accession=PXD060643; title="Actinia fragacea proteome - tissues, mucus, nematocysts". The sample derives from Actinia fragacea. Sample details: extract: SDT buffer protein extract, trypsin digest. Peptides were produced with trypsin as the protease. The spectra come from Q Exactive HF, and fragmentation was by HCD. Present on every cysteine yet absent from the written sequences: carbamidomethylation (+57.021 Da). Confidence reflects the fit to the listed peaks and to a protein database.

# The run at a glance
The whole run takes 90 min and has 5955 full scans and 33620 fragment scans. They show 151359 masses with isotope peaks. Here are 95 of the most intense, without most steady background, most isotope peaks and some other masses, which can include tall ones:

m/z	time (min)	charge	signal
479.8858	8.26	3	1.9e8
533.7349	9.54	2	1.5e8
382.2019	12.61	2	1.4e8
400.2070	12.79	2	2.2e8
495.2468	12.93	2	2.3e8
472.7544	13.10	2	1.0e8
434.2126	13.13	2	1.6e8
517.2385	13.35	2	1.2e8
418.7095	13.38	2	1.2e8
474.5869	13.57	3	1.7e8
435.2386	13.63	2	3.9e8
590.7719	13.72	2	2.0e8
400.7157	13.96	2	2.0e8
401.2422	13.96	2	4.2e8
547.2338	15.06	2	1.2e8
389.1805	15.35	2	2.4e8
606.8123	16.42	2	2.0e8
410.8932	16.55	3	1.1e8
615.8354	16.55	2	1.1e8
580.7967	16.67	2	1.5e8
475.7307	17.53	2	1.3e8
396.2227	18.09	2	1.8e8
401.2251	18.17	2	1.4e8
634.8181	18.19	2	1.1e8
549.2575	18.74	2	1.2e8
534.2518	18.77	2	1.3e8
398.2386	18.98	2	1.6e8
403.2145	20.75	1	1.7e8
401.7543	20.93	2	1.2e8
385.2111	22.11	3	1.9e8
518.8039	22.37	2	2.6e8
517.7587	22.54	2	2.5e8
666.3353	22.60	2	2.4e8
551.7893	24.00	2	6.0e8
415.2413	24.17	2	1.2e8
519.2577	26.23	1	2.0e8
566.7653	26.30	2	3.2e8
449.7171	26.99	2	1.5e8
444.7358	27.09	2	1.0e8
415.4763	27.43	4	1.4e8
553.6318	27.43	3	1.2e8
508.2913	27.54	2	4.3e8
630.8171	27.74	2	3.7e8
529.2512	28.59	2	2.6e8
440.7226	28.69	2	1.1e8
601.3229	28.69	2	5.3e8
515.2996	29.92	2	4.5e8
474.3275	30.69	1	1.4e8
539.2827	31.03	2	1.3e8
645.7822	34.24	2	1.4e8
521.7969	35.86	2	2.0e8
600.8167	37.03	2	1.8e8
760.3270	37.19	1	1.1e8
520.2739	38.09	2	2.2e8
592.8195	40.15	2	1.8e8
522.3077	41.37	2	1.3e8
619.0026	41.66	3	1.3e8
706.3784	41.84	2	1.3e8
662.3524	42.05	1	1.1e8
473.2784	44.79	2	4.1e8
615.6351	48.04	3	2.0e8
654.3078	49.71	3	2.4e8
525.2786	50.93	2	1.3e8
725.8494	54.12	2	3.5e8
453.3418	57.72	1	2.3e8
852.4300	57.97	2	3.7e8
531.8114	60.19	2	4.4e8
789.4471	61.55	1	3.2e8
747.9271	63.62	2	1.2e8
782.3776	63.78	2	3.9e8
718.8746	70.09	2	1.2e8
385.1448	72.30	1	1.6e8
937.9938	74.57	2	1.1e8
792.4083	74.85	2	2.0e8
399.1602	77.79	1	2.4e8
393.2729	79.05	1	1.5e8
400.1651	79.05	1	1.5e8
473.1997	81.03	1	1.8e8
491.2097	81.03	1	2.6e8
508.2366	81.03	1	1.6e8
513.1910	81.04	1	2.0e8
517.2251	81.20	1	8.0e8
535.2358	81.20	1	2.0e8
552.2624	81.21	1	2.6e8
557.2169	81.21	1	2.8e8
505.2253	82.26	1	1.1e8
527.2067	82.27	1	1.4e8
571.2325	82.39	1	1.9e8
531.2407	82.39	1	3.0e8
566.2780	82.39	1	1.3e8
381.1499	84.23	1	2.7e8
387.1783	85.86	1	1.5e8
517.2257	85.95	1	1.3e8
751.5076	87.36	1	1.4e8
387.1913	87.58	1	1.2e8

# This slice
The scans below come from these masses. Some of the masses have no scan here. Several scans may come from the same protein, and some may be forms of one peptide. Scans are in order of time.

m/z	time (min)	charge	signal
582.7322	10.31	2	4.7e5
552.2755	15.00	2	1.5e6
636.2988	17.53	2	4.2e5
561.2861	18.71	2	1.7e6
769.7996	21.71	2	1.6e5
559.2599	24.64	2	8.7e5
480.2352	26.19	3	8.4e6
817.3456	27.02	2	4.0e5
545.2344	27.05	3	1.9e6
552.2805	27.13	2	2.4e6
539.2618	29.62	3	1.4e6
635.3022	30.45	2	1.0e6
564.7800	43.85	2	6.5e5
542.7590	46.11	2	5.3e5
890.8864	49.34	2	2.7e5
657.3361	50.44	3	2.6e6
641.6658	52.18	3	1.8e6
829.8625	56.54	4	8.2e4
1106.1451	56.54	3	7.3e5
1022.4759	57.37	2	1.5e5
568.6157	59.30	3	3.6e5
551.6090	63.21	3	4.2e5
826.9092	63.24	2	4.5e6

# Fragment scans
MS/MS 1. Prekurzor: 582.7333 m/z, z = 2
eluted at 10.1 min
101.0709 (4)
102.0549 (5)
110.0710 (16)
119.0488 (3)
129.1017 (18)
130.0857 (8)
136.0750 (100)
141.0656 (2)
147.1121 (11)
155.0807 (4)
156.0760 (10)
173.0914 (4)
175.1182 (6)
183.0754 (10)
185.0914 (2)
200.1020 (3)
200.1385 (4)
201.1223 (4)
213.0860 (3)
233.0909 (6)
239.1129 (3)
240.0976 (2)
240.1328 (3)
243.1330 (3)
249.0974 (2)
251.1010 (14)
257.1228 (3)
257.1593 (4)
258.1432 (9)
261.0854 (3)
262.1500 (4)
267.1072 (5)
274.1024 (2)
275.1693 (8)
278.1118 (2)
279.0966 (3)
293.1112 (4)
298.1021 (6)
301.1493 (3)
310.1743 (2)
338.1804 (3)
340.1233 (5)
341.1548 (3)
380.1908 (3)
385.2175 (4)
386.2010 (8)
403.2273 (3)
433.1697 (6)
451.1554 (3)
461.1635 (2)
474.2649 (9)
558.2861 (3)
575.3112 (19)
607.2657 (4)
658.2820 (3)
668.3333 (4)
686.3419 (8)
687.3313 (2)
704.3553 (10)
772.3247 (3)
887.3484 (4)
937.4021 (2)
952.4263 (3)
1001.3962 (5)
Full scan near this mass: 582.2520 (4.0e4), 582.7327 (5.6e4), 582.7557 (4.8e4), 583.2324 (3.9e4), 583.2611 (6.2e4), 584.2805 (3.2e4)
Proposed sequence: YNDNSCTYK
Confidence: 0.95
Other possibilities: nothing close
Marked peaks: y1-H2O (129.1017), y1-NH3 (130.0857), Y immonium (136.0750), y1 (147.1121), b2-NH3 (261.0854), b2 (278.1118), y2 (310.1743), y5 (658.2820), y6 (772.3247), y7 (887.3484), y8 (1001.3962)

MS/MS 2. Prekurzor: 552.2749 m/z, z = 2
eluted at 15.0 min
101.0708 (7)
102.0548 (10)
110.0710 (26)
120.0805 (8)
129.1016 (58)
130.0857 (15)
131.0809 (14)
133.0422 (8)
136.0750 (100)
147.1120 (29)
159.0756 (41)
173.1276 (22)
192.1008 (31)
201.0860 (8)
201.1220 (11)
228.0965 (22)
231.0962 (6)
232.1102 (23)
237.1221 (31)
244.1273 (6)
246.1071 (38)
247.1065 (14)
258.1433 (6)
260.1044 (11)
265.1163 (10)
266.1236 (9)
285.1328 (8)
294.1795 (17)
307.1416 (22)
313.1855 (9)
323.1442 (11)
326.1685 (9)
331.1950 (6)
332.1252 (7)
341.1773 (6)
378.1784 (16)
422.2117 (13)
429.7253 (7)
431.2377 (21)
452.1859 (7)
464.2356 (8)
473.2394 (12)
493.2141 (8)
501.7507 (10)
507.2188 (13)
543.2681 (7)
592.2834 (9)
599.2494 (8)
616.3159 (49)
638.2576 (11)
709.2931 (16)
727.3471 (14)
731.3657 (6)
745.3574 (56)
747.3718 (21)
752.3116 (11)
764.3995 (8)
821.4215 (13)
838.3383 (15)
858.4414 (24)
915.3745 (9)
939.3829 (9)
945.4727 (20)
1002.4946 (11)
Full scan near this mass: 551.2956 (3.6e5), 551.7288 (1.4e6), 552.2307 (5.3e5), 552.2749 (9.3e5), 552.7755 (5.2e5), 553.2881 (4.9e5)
Proposed sequence: TGSLEGQHFK
Confidence: 0.99
Other possibilities: nothing close
Marked peaks: Q immonium (101.0708), E immonium (102.0548), H immonium (110.0710), F immonium (120.0805), y1-H2O (129.1016), y1-NH3 (130.0857), a2 (131.0809), y1 (147.1120), b2 (159.0756), int(SL-CO) (173.1276), int(SL) (201.1220), b3-H2O (228.0965), b3 (246.1071), int(GSL) (258.1433), int(QH) (266.1236), int(HF) (285.1328), y2 (294.1795), int(GQH) (323.1442), b4-H2O (341.1773), y7²⁺ (429.7253), y3 (431.2377), int(EGQH) (452.1859), y8-H2O²⁺ (464.2356), y8²⁺ (473.2394), y9²⁺ (501.7507), parent-H2O²⁺ (543.2681), y5 (616.3159), y6-H2O (727.3471), y6 (745.3574), y7 (858.4414), y8 (945.4727), y9 (1002.4946)

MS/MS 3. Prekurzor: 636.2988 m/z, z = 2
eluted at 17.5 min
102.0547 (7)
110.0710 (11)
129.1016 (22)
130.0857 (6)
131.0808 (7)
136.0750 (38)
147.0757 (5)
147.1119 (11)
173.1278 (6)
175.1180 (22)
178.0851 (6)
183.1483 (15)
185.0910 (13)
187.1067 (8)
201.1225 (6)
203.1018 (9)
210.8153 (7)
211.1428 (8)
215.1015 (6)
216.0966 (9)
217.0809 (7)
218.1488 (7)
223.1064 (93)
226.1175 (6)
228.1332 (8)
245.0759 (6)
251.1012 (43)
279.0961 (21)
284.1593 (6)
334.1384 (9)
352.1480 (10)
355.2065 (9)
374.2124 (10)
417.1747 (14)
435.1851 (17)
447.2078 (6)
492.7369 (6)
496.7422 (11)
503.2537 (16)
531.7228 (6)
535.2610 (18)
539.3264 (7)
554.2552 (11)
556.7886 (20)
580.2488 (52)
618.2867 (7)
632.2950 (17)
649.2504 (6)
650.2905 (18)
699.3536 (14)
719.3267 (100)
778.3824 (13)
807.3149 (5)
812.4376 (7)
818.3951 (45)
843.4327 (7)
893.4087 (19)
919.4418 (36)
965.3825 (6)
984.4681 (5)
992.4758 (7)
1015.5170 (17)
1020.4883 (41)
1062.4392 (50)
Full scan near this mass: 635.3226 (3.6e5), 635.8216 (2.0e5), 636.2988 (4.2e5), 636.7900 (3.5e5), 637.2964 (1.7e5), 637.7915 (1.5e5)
Proposed sequence: SYTTVSEEAQR picked at isotope +1
Confidence: 0.99
Other possibilities: nothing close
Marked peaks: E immonium (102.0547), Y immonium (136.0750), int(TV-CO) (173.1278), y1 (175.1180), int(TT-H2O) (185.0910), int(VS) (187.1067), int(TV) (201.1225), int(TT) (203.1018), int(SE) (217.0809), a2 (223.1064), b2 (251.1012), b3-H2O (334.1384), b3 (352.1480), y3 (374.2124), b4-H2O (435.1851), y4 (503.2537), y5 (632.2950), y6 (719.3267), y7 (818.3951), y8 (919.4418), y9 (1020.4883)

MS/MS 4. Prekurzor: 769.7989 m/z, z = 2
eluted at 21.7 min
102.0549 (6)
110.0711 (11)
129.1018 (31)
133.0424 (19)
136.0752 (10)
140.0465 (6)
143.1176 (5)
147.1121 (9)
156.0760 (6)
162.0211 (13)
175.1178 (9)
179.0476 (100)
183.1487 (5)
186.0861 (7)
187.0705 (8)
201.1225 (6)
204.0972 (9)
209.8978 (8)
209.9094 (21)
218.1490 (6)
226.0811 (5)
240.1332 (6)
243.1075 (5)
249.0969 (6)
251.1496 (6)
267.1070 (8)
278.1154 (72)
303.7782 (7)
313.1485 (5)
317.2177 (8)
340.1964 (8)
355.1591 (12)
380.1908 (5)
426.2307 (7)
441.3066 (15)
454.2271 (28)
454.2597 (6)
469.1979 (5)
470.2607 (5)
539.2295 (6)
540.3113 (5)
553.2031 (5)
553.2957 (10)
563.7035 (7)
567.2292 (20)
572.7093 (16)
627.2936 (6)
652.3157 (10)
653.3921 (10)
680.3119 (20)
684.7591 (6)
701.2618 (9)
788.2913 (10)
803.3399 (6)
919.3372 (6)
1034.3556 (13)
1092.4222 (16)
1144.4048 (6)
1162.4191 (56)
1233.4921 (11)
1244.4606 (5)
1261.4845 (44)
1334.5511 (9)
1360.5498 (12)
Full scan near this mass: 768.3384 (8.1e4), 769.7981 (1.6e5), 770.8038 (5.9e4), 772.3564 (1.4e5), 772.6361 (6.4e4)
Proposed sequence: TTSCNHSMDAGVVC
Confidence: 0.99
Other possibilities: nothing close
Marked peaks: H immonium (110.0711), C(cam) immonium (133.0424), y1 (179.0476), int(DA) (187.0705), y2 (278.1154), b10²⁺ (553.2031), b11-H2O²⁺ (572.7093), b6 (701.2618), b7 (788.2913), b8 (919.3372), b9 (1034.3556), b11-H2O (1144.4048), b11 (1162.4191), a12 (1233.4921), b12-NH3 (1244.4606), b12 (1261.4845), b13 (1360.5498)

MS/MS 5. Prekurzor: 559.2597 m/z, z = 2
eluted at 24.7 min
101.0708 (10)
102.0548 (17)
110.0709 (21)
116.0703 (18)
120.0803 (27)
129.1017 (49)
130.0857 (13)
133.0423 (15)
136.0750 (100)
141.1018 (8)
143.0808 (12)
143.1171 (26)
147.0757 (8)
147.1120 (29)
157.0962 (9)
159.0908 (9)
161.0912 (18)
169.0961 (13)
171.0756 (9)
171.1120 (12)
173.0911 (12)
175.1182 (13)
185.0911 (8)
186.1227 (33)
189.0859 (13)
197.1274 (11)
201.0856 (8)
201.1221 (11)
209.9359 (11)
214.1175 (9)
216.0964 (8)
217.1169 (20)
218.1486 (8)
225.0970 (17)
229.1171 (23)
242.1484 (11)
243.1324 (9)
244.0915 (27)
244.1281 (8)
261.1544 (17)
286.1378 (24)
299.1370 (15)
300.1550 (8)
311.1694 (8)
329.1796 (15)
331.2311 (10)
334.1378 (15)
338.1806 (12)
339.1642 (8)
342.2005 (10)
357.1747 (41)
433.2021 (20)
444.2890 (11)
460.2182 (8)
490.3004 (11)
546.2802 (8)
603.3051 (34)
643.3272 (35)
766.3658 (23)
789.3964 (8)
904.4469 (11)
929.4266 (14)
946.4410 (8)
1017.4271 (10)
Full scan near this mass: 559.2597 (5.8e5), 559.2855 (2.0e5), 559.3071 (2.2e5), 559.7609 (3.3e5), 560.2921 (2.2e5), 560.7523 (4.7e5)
Proposed sequence: no peptide assigned

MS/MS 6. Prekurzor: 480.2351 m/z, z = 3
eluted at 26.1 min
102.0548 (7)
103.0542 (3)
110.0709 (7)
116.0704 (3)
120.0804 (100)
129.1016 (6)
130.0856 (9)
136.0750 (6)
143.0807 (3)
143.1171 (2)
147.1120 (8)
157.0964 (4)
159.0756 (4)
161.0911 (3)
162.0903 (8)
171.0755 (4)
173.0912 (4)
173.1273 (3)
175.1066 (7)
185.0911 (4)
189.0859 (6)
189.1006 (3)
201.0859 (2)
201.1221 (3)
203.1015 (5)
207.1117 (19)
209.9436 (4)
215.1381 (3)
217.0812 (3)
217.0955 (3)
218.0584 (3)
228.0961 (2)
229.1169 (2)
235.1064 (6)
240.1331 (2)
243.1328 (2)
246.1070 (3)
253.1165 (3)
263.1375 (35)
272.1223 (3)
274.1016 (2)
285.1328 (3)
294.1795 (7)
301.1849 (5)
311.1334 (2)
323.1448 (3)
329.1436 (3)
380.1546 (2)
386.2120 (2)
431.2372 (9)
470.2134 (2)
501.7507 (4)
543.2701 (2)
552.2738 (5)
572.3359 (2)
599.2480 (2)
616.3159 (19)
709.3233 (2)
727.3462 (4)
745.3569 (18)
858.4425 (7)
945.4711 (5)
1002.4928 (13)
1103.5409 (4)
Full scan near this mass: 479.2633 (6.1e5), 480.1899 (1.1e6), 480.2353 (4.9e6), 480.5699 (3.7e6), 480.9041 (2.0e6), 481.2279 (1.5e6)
Compared with scan 2, the neutral mass is about 335.15 Da heavier. Shared peaks include that scan's y2, y3, y5, y6, y7, y8, y9 and y9²⁺.
Proposed sequence: FSTTGSLEGQHFK
Confidence: 0.99
Other possibilities: nothing close
Marked peaks: E immonium (102.0548), H immonium (110.0709), F immonium (120.0804), y1-H2O (129.1016), y1-NH3 (130.0856), y1 (147.1120), int(TG) (159.0756), int(ST-CO) (161.0911), int(ST-H2O) (171.0755), int(SL-CO) (173.1273), int(TT-CO) (175.1066), int(TT-H2O) (185.0911), int(ST) (189.0859), int(SL) (201.1221), int(TT) (203.1015), a2 (207.1117), int(LE-CO) (215.1381), b2-H2O (217.0955), int(TGS-H2O) (228.0961), b2 (235.1064), int(LE) (243.1328), int(TGS) (246.1070), int(HF) (285.1328), y2 (294.1795), int(GQH) (323.1448), y3 (431.2372), int(GQHF) (470.2134), y9²⁺ (501.7507), y10-H2O²⁺ (543.2701), y10²⁺ (552.2738), y5 (616.3159), y6-H2O (727.3462), y6 (745.3569), y7 (858.4425), y8 (945.4711), y9 (1002.4928), y10 (1103.5409)

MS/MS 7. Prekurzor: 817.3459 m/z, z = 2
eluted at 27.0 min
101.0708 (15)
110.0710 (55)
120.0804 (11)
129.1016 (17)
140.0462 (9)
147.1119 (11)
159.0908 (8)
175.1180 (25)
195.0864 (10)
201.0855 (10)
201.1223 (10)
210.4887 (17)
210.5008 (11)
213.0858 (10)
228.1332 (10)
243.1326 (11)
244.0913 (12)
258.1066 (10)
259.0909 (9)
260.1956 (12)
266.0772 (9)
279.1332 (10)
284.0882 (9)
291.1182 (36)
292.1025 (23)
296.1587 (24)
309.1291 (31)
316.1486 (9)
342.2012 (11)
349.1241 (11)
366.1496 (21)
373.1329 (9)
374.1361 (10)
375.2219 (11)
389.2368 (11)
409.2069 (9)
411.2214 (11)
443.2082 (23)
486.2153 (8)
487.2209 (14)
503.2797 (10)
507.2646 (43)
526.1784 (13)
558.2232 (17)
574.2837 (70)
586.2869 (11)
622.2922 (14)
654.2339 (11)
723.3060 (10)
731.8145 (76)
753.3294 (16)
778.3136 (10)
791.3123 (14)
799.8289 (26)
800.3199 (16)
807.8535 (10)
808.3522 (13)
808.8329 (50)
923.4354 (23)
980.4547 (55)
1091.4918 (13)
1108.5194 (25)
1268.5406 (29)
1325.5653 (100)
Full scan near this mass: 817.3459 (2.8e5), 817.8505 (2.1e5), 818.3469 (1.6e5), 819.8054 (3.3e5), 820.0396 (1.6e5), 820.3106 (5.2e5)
Proposed sequence: GNHGCQGGLMDNAFR
Confidence: 0.99
Other possibilities: nothing close
Marked peaks: Q immonium (101.0708), H immonium (110.0710), F immonium (120.0804), y1 (175.1180), int(HG) (195.0864), int(GGL) (228.1332), b3-H2O (291.1182), b3-NH3 (292.1025), b3 (309.1291), b4-NH3 (349.1241), b4 (366.1496), y4 (507.2646), b5 (526.1784), y5 (622.2922), b6 (654.2339), y13-NH3²⁺ (723.3060), y13²⁺ (731.8145), y6 (753.3294), parent-NH3²⁺ (808.8329), y8 (923.4354), y9 (980.4547), y10-NH3 (1091.4918), y10 (1108.5194), y11 (1268.5406), y12 (1325.5653)

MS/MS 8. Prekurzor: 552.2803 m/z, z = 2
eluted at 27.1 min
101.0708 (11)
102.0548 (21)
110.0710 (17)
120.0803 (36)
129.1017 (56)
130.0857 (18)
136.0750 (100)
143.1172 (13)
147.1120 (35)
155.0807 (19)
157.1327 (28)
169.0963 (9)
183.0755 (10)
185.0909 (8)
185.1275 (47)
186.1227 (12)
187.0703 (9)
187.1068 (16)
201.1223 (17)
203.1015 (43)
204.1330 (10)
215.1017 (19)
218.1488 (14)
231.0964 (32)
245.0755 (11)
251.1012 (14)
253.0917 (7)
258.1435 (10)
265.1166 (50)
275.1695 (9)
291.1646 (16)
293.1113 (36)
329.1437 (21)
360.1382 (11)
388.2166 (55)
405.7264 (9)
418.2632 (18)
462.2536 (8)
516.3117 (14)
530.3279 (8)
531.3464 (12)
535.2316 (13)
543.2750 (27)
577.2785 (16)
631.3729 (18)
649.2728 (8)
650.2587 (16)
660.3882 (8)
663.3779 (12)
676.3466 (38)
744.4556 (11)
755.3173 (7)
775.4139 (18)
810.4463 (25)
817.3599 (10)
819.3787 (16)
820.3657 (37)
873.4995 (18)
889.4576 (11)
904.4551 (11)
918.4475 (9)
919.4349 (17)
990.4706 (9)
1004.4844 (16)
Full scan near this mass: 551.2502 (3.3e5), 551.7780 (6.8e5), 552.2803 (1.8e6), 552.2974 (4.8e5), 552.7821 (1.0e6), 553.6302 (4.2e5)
Proposed sequence: QAEDELSLAK
Confidence: 0.99
Other possibilities: nothing close
Marked peaks: a1 (101.0708), E immonium (102.0548), y1-H2O (129.1017), y1-NH3 (130.0857), y1 (147.1120), b2-NH3 (183.0755), y2-NH3 (201.1223), y2 (218.1488), b3 (329.1437), y4 (418.2632), y5 (531.3464), parent-H2O²⁺ (543.2750), y6 (660.3882), b7-H2O (755.3173), y7 (775.4139), y8 (904.4551)

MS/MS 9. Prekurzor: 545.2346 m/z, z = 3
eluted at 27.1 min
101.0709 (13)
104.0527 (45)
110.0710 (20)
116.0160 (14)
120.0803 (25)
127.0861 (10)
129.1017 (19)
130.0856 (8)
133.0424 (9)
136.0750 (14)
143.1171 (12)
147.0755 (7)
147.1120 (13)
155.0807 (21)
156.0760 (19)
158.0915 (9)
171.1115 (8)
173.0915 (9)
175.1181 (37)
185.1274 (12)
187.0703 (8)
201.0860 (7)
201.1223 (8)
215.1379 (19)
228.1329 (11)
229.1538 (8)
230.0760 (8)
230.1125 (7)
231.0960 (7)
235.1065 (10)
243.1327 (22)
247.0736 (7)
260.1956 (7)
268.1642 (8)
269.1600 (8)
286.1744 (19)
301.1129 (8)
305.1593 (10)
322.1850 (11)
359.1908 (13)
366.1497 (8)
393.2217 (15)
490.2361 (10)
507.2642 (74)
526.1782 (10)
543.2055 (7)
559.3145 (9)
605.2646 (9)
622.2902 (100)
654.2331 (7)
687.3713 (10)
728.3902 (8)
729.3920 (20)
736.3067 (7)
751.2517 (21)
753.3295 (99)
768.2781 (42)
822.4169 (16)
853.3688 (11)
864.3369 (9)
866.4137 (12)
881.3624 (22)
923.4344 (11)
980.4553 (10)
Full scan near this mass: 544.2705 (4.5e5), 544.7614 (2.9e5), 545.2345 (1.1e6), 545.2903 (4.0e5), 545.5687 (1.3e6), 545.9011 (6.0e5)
Same neutral mass as scan 7, in a different charge state and at about the same time. Recurring here: scan 7's b5, b6, y1, y4, y5, y6, y8 and y9.
Proposed sequence: GNHGCQGGLMDNAFR
Confidence: 0.99
Other possibilities: nothing close
Marked peaks: Q immonium (101.0709), M immonium (104.0527), H immonium (110.0710), F immonium (120.0803), C(cam) immonium (133.0424), int(GL-CO) (143.1171), y1-NH3 (158.0915), int(GL) (171.1115), y1 (175.1181), int(GGL) (228.1329), int(DN) (230.0760), int(MD) (247.0736), int(DNA) (301.1129), y2-NH3 (305.1593), y2 (322.1850), b4 (366.1497), y3 (393.2217), y4-NH3 (490.2361), y4 (507.2642), b5 (526.1782), y5-NH3 (605.2646), y5 (622.2902), b6 (654.2331), y6-NH3 (736.3067), b8-NH3 (751.2517), y6 (753.3295), b8 (768.2781), a9 (853.3688), b9-NH3 (864.3369), y7 (866.4137), b9 (881.3624), y8 (923.4344), y9 (980.4553)

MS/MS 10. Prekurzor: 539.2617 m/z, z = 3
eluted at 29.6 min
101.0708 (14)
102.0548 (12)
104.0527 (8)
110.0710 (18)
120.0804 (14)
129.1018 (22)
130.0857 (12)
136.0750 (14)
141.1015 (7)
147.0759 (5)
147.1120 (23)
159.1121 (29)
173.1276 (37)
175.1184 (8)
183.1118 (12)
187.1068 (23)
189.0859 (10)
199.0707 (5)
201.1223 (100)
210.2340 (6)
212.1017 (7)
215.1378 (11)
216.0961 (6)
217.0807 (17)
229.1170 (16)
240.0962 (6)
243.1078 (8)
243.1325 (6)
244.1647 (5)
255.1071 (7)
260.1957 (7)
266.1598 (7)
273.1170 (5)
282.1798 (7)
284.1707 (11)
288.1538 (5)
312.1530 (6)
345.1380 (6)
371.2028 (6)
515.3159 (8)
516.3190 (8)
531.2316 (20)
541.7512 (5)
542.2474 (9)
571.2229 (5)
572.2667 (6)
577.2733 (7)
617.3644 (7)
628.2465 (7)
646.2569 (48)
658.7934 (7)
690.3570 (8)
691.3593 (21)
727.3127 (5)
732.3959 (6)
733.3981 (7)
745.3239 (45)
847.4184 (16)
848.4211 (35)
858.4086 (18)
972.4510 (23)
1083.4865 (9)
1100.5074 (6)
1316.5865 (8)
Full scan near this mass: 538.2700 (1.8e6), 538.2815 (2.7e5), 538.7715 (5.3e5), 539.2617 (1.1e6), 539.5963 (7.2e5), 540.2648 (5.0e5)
Proposed sequence: VSLSEQNLVDCSHK
Confidence: 0.99
Other possibilities: nothing close
Marked peaks: Q immonium (101.0708), E immonium (102.0548), H immonium (110.0710), y1-H2O (129.1018), y1-NH3 (130.0857), y1 (147.1120), a2 (159.1121), b2 (187.1068), y2-H2O (266.1598), b3-H2O (282.1798), y2 (284.1707), int(SLS) (288.1538), int(SEQ) (345.1380), y3 (371.2028), y4 (531.2316), y9-H2O²⁺ (541.7512), y9-NH3²⁺ (542.2474), y5-H2O (628.2465), y5 (646.2569), y11²⁺ (658.7934), y6-H2O (727.3127), y6 (745.3239), y7 (858.4086), y8 (972.4510), y9-NH3 (1083.4865), y9 (1100.5074), y11 (1316.5865)

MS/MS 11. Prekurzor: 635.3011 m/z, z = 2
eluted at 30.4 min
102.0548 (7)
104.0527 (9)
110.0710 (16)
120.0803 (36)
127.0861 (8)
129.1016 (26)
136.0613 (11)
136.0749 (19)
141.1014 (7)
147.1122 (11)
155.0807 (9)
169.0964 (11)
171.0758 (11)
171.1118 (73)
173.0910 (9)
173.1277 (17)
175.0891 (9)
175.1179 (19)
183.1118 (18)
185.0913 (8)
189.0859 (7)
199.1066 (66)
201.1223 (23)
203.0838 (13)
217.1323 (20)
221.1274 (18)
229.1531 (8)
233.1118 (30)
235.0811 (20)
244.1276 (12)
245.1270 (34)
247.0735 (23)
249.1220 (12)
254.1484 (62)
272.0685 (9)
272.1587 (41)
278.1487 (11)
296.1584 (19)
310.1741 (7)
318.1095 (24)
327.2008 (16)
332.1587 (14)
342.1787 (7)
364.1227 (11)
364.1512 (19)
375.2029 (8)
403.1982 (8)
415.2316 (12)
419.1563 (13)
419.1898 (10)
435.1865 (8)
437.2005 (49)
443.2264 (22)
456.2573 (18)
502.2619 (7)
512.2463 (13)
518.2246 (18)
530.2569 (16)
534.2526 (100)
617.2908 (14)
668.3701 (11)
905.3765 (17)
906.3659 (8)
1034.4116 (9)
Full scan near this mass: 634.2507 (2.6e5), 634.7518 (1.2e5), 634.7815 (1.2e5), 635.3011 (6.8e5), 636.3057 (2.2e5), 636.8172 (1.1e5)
Proposed sequence: none found

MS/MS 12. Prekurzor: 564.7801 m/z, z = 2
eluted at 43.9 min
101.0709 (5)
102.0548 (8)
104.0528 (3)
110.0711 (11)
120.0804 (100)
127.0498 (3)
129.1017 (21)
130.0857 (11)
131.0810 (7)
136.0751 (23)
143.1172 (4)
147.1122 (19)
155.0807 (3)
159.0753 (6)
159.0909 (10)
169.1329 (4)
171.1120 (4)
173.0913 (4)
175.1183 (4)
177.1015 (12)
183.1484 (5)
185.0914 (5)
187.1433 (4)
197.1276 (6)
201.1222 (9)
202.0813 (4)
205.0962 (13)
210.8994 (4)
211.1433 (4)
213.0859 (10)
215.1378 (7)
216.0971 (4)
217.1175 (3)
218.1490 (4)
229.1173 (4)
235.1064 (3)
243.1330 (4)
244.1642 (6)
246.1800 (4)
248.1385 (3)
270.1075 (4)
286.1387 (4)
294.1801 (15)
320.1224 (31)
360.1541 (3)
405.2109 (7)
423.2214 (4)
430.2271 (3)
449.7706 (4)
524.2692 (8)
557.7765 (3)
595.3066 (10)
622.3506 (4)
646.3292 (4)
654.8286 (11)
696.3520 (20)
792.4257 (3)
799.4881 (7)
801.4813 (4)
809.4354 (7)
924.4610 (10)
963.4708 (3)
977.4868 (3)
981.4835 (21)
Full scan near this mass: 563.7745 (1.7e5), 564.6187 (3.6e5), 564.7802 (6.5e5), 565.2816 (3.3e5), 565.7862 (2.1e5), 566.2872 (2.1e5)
Proposed sequence: FGDLTATEFK
Confidence: 0.99
Other possibilities: nothing close
Marked peaks: E immonium (102.0548), F immonium (120.0804), y1-H2O (129.1017), y1-NH3 (130.0857), y1 (147.1122), int(TA-H2O) (155.0807), int(TA) (173.0913), a2 (177.1015), int(LT-CO) (187.1433), int(LT-H2O) (197.1276), int(DL-CO) (201.1222), b2 (205.0962), int(LT) (215.1378), int(DL) (229.1173), int(GDL) (286.1387), y2 (294.1801), b3 (320.1224), y3-H2O (405.2109), y3 (423.2214), y4 (524.2692), y5 (595.3066), y6 (696.3520), y7 (809.4354), y8 (924.4610), y9-H2O (963.4708), y9 (981.4835)

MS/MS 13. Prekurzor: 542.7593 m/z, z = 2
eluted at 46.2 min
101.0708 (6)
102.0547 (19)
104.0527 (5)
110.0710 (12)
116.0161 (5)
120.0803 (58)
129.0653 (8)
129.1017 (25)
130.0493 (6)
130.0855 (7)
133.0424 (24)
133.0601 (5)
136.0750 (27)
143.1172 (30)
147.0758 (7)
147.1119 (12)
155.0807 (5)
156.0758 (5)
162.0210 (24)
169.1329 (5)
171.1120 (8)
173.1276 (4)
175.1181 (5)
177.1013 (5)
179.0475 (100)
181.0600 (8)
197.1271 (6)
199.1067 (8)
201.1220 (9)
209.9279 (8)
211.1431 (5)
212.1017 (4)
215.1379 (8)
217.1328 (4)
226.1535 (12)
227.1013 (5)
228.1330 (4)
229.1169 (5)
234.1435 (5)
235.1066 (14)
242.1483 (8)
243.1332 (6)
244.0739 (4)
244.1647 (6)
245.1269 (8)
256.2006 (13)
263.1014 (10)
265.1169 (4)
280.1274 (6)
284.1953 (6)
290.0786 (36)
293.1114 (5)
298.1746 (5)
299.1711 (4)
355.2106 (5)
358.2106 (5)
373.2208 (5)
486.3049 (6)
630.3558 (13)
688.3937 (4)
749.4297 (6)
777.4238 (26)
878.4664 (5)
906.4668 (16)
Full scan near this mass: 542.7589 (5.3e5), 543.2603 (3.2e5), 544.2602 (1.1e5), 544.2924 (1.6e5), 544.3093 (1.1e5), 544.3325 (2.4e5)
Proposed sequence: KPFLSGFEC
Confidence: 0.99
Other possibilities: nothing close
Marked peaks: E immonium (102.0547), F immonium (120.0803), C(cam) immonium (133.0424), y1 (179.0475), b2 (226.1535), y2-H2O (290.0786), b3-H2O (355.2106), int(PFL) (358.2106), b3 (373.2208), b4 (486.3049), b6 (630.3558), a7 (749.4297), b7 (777.4238), a8 (878.4664), b8 (906.4668)

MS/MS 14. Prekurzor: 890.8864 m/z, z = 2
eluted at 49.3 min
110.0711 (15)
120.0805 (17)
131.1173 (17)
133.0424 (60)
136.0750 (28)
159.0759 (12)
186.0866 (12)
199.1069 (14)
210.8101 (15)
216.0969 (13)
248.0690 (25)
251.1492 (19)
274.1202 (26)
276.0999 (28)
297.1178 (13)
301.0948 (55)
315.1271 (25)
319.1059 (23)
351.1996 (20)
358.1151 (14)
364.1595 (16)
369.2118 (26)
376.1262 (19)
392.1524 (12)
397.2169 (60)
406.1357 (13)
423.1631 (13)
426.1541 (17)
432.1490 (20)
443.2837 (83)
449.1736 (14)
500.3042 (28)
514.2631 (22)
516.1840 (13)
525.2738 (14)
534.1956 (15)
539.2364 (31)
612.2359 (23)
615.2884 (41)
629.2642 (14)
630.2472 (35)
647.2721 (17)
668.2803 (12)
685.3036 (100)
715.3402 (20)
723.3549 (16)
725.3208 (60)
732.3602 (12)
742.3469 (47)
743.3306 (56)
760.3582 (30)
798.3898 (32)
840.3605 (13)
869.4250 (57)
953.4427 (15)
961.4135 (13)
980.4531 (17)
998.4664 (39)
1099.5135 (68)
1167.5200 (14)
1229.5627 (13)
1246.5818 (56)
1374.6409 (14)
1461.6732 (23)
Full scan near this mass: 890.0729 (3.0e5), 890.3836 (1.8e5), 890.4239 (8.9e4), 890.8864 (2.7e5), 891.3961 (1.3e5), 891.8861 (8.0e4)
Proposed sequence: none found

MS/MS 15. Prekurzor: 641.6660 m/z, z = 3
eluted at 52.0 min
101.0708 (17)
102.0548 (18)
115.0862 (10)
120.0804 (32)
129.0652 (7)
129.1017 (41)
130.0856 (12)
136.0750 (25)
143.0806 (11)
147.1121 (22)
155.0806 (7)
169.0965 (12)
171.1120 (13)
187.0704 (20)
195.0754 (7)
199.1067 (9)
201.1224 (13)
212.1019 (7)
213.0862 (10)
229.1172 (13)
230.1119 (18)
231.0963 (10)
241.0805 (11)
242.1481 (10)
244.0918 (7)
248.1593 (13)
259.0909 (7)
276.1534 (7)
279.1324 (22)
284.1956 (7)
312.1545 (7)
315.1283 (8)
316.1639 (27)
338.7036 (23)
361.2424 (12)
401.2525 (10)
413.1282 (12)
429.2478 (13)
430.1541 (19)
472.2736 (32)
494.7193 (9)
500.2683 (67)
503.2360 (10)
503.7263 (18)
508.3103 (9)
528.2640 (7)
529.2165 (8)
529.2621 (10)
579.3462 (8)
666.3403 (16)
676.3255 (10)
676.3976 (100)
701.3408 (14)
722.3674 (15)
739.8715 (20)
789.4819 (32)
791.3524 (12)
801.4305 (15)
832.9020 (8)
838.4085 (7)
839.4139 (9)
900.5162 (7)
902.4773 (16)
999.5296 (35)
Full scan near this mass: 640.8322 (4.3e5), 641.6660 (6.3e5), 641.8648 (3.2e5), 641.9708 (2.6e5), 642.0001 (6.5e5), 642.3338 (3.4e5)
Proposed sequence: AAKEEFDNTQLPAFLTK
Confidence: 0.99
Other possibilities: nothing close
Marked peaks: Q immonium (101.0708), E immonium (102.0548), a2 (115.0862), F immonium (120.0804), y1-H2O (129.1017), y1-NH3 (130.0856), b2 (143.0806), y1 (147.1121), y2 (248.1593), int(PAF) (316.1639), y6²⁺ (338.7036), y3 (361.2424), int(LPAF) (429.2478), b9-H2O²⁺ (494.7193), b9²⁺ (503.7263), y4 (508.3103), b5 (529.2621), y5 (579.3462), b6 (676.3255), y6 (676.3976), y7 (789.4819), b7 (791.3524), b15²⁺ (838.4085), y8-NH3 (900.5162)

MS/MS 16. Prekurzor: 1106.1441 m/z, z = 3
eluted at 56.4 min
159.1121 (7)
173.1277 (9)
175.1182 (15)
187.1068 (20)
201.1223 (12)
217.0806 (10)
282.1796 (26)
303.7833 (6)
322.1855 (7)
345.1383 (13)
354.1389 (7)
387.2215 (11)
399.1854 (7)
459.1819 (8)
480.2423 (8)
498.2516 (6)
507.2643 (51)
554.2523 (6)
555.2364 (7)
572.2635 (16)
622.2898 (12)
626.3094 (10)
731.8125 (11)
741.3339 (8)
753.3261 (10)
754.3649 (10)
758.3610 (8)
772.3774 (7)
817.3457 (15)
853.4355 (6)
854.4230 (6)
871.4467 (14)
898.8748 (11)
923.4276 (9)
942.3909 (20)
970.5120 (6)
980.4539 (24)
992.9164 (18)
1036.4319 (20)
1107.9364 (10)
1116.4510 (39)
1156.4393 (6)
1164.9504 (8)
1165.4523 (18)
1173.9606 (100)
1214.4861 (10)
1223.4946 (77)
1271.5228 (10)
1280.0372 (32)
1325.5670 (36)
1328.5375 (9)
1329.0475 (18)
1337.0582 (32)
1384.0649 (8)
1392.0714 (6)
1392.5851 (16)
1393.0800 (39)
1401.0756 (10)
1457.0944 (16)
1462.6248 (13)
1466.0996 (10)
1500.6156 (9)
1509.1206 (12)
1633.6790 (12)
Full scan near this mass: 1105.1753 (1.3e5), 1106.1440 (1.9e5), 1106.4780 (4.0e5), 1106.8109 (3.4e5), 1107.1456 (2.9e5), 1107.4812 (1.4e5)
Compared with scan 9, the neutral mass is about 1682.73 Da heavier. Shared peaks include that scan's y1, y2, y4, y5, y6, y8 and y9.
Proposed sequence: VSLSEQNLVDCSTSYGNHGCQGGLMDNAFR
Confidence: 0.99
Other possibilities: nothing close
Marked peaks: a2 (159.1121), int(SL-CO) (173.1277), y1 (175.1182), b2 (187.1068), int(SL) (201.1223), int(SE) (217.0806), b3-H2O (282.1796), y2 (322.1855), int(SEQ) (345.1383), b4 (387.2215), int(SEQN) (459.1819), b5-H2O (498.2516), y4 (507.2643), y5 (622.2898), b6-H2O (626.3094), y13²⁺ (731.8125), b7-NH3 (741.3339), y6 (753.3261), b7 (758.3610), y15²⁺ (817.3457), b8-H2O (853.4355), b8-NH3 (854.4230), b8 (871.4467), y16²⁺ (898.8748), y8 (923.4276), y17²⁺ (942.3909), b9 (970.5120), y9 (980.4539), y18²⁺ (992.9164), y19²⁺ (1036.4319), y20-NH3²⁺ (1107.9364), y20²⁺ (1116.4510), y21-H2O²⁺ (1164.9504), y21-NH3²⁺ (1165.4523), y21²⁺ (1173.9606), y22-H2O²⁺ (1214.4861), y22²⁺ (1223.4946), y23-NH3²⁺ (1271.5228), y23²⁺ (1280.0372), y12 (1325.5670), y24-NH3²⁺ (1328.5375), y24-NH3²⁺ isotope (1329.0475), y24²⁺ (1337.0582), y25-H2O²⁺ (1392.0714), y25-NH3²⁺ (1392.5851), y25-NH3²⁺ isotope (1393.0800), y25²⁺ (1401.0756), y26-NH3²⁺ (1457.0944), y13 (1462.6248), y27-NH3²⁺ (1500.6156), y27²⁺ (1509.1206), y15 (1633.6790)

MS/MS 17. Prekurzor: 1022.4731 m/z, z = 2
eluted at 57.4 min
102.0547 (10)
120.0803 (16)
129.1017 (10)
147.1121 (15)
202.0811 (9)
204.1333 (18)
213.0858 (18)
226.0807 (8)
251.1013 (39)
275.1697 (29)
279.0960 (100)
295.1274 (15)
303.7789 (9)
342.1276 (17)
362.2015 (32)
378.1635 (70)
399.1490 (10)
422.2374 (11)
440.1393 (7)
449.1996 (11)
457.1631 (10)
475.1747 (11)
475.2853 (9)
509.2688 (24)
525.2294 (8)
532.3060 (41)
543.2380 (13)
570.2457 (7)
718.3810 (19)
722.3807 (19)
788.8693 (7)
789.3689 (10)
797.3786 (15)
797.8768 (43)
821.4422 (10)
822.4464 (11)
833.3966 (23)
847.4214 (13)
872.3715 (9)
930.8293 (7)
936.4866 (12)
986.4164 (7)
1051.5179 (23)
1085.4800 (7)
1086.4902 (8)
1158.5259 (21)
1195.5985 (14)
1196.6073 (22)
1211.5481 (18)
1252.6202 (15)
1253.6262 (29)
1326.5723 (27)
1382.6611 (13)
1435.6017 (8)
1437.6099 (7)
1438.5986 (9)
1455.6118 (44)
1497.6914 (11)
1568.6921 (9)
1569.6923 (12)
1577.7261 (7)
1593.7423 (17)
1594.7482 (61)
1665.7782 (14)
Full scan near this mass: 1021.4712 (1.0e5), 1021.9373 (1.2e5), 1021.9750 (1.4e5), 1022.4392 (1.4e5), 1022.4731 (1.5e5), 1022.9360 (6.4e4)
Proposed sequence: GSENSIEDCGFKWGISGAK picked at isotope +2
Confidence: 0.90
Other possibilities: nothing close
Marked peaks: E immonium (102.0547), F immonium (120.0803), y1-H2O (129.1017), y1 (147.1121), y3 (275.1697), y4 (362.2015), b5-H2O (457.1631), b5 (475.1747), y5 (475.2853), y6 (532.3060), b6-H2O (570.2457), y7 (718.3810)

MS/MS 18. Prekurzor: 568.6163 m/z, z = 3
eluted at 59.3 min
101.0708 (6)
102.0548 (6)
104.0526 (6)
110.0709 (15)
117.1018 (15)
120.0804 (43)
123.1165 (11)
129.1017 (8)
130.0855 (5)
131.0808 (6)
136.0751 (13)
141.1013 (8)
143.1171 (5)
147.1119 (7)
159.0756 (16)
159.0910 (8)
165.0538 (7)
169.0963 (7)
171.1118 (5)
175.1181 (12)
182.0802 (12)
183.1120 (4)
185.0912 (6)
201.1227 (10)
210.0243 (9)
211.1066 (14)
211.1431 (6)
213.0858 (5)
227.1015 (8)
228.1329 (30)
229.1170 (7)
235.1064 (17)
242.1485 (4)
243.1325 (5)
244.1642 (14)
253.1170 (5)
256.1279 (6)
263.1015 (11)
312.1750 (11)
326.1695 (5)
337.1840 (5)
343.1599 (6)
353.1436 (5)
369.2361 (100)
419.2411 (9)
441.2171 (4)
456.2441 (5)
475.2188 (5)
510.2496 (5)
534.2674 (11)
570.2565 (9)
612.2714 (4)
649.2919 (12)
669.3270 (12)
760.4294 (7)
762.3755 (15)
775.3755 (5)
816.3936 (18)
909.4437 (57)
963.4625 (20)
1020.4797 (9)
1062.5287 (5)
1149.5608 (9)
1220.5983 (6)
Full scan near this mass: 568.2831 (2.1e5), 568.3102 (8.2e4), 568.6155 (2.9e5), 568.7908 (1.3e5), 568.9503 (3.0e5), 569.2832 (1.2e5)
Proposed sequence: TGLDPASVFFVEEHR
Confidence: 0.99
Other possibilities: nothing close
Marked peaks: E immonium (102.0548), H immonium (110.0709), F immonium (120.0804), a2 (131.0808), b2 (159.0756), y1 (175.1181), a3 (244.1642), int(PAS) (256.1279), y2 (312.1750), int(LDP) (326.1695), y3 (441.2171), y4 (570.2565), y5 (669.3270), y6 (816.3936), y7 (963.4625), y8 (1062.5287), y9 (1149.5608), y10 (1220.5983)

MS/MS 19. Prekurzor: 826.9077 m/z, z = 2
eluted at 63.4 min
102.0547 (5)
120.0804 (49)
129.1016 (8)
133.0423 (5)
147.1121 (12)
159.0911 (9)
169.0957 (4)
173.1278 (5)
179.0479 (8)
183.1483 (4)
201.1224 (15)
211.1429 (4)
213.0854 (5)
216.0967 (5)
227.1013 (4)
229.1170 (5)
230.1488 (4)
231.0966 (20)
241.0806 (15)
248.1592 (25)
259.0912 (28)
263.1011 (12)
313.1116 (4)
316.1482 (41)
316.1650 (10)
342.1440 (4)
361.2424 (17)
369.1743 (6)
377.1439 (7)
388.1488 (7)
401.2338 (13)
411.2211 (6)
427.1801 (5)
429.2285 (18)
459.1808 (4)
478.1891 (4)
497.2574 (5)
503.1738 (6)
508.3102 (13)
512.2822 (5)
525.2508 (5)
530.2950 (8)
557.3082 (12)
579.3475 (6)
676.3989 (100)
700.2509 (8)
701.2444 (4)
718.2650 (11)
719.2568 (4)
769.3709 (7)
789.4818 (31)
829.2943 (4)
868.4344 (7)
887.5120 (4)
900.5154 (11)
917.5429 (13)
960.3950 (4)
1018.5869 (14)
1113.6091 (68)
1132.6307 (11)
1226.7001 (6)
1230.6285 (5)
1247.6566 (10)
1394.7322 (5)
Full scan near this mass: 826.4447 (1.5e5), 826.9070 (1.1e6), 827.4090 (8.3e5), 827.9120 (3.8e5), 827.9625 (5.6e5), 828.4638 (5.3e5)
Against scan 15, the neutral mass is about 270.18 Da lighter. Shared peaks include that scan's y1, y2, y3, y4, y5, y6 and y7. Shifted by that mass: that scan's b5 to 259.0912 (b2 here).
Proposed sequence: EEFDNTQLPAFLTK
Confidence: 0.99
Other possibilities: nothing close
Marked peaks: a1 (102.0547), F immonium (120.0804), y1-H2O (129.1016), y1 (147.1121), int(PA) (169.0957), int(LP-CO) (183.1483), int(LP) (211.1429), int(NT) (216.0967), y2-H2O (230.1488), a2 (231.0966), b2-H2O (241.0806), y2 (248.1592), b2 (259.0912), int(FD) (263.1011), int(PAF) (316.1650), y3 (361.2424), int(FDN) (377.1439), b3-H2O (388.1488), int(DNTQ) (459.1808), int(FDNT) (478.1891), b4-H2O (503.1738), y4 (508.3102), int(PAFLT) (530.2950), y5 (579.3475), y6 (676.3989), b6-H2O (718.2650), y7 (789.4818), y8-NH3 (900.5154), y8 (917.5429), b8-NH3 (960.3950), y9 (1018.5869), y10 (1132.6307), y11-NH3 (1230.6285), y11 (1247.6566), y12 (1394.7322)

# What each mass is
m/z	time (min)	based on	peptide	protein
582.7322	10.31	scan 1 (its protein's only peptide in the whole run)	YNDNSCTYK	Perlucin-like protein (A0A6P8J7H0) (rests on one peptide)
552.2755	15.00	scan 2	TGSLEGQHFK	Cathepsin L1-like (A0A6P8I1K0)
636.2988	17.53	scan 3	SYTTVSEEAQR picked at isotope +1	Cathepsin L1-like (A0A6P8I1K0)
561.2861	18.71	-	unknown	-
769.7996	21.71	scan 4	TTSCNHSMDAGVVC	Deleted in malignant brain tumors 1 protein-like (A0A6P8IHA4)
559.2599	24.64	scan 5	unknown	-
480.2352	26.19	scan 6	FSTTGSLEGQHFK	Cathepsin L1-like (A0A6P8I1K0)
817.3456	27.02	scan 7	GNHGCQGGLMDNAFR	Cathepsin L1-like (A0A6P8I1K0)
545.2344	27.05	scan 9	GNHGCQGGLMDNAFR	Cathepsin L1-like (A0A6P8I1K0)
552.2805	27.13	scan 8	QAEDELSLAK	NADH dehydrogenase [ubiquinone] 1 alpha subcomplex subunit 5-like (A0A6P8H8H6)
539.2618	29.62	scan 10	VSLSEQNLVDCSHK	a variant or close relative of Cathepsin L1-like (A0A6P8I1K0)
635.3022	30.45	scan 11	unknown	-
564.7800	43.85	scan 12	FGDLTATEFK	Cathepsin L1-like (A0A6P8I1K0)
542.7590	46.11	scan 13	KPFLSGFEC	a variant or close relative of Deleted in malignant brain tumors 1 protein-like (A0A6P8IHA4)
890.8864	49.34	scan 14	unknown	-
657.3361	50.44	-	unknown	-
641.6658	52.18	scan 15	AAKEEFDNTQLPAFLTK	Uncharacterized protein LOC116290139 (A0A6P8H980)
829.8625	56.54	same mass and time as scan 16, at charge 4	VSLSEQNLVDCSTSYGNHGCQGGLMDNAFR	Cathepsin L1-like (A0A6P8I1K0)
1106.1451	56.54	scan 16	VSLSEQNLVDCSTSYGNHGCQGGLMDNAFR	Cathepsin L1-like (A0A6P8I1K0)
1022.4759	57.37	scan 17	GSENSIEDCGFKWGISGAK picked at isotope +2	a variant or close relative of Deleted in malignant brain tumors 1 protein-like (A0A6P8IHA4)
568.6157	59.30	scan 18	TGLDPASVFFVEEHR	Pancreatic lipase-related protein 2-like isoform X1 (A0A6P8HG68)
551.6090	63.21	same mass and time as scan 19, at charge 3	EEFDNTQLPAFLTK	Uncharacterized protein LOC116290139 (A0A6P8H980)
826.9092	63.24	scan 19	EEFDNTQLPAFLTK	Uncharacterized protein LOC116290139 (A0A6P8H980)

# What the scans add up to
- Scans 2, 3, 6, 7, 9, 10, 12 and 16: 7 peptides of Cathepsin L1-like (LOC116295151, A0A6P8I1K0, Actinia tenebrosa) or of its close relatives.
- Scans 4, 13 and 17: 3 peptides of Deleted in malignant brain tumors 1 protein-like (LOC116301324, A0A6P8IHA4, Actinia tenebrosa) or of its close relatives.
- Scans 15 and 19: 2 peptides of Uncharacterized protein LOC116290139 (LOC116290139, A0A6P8H980, Actinia tenebrosa). These scans cover residues 344-360 of its 430 residues.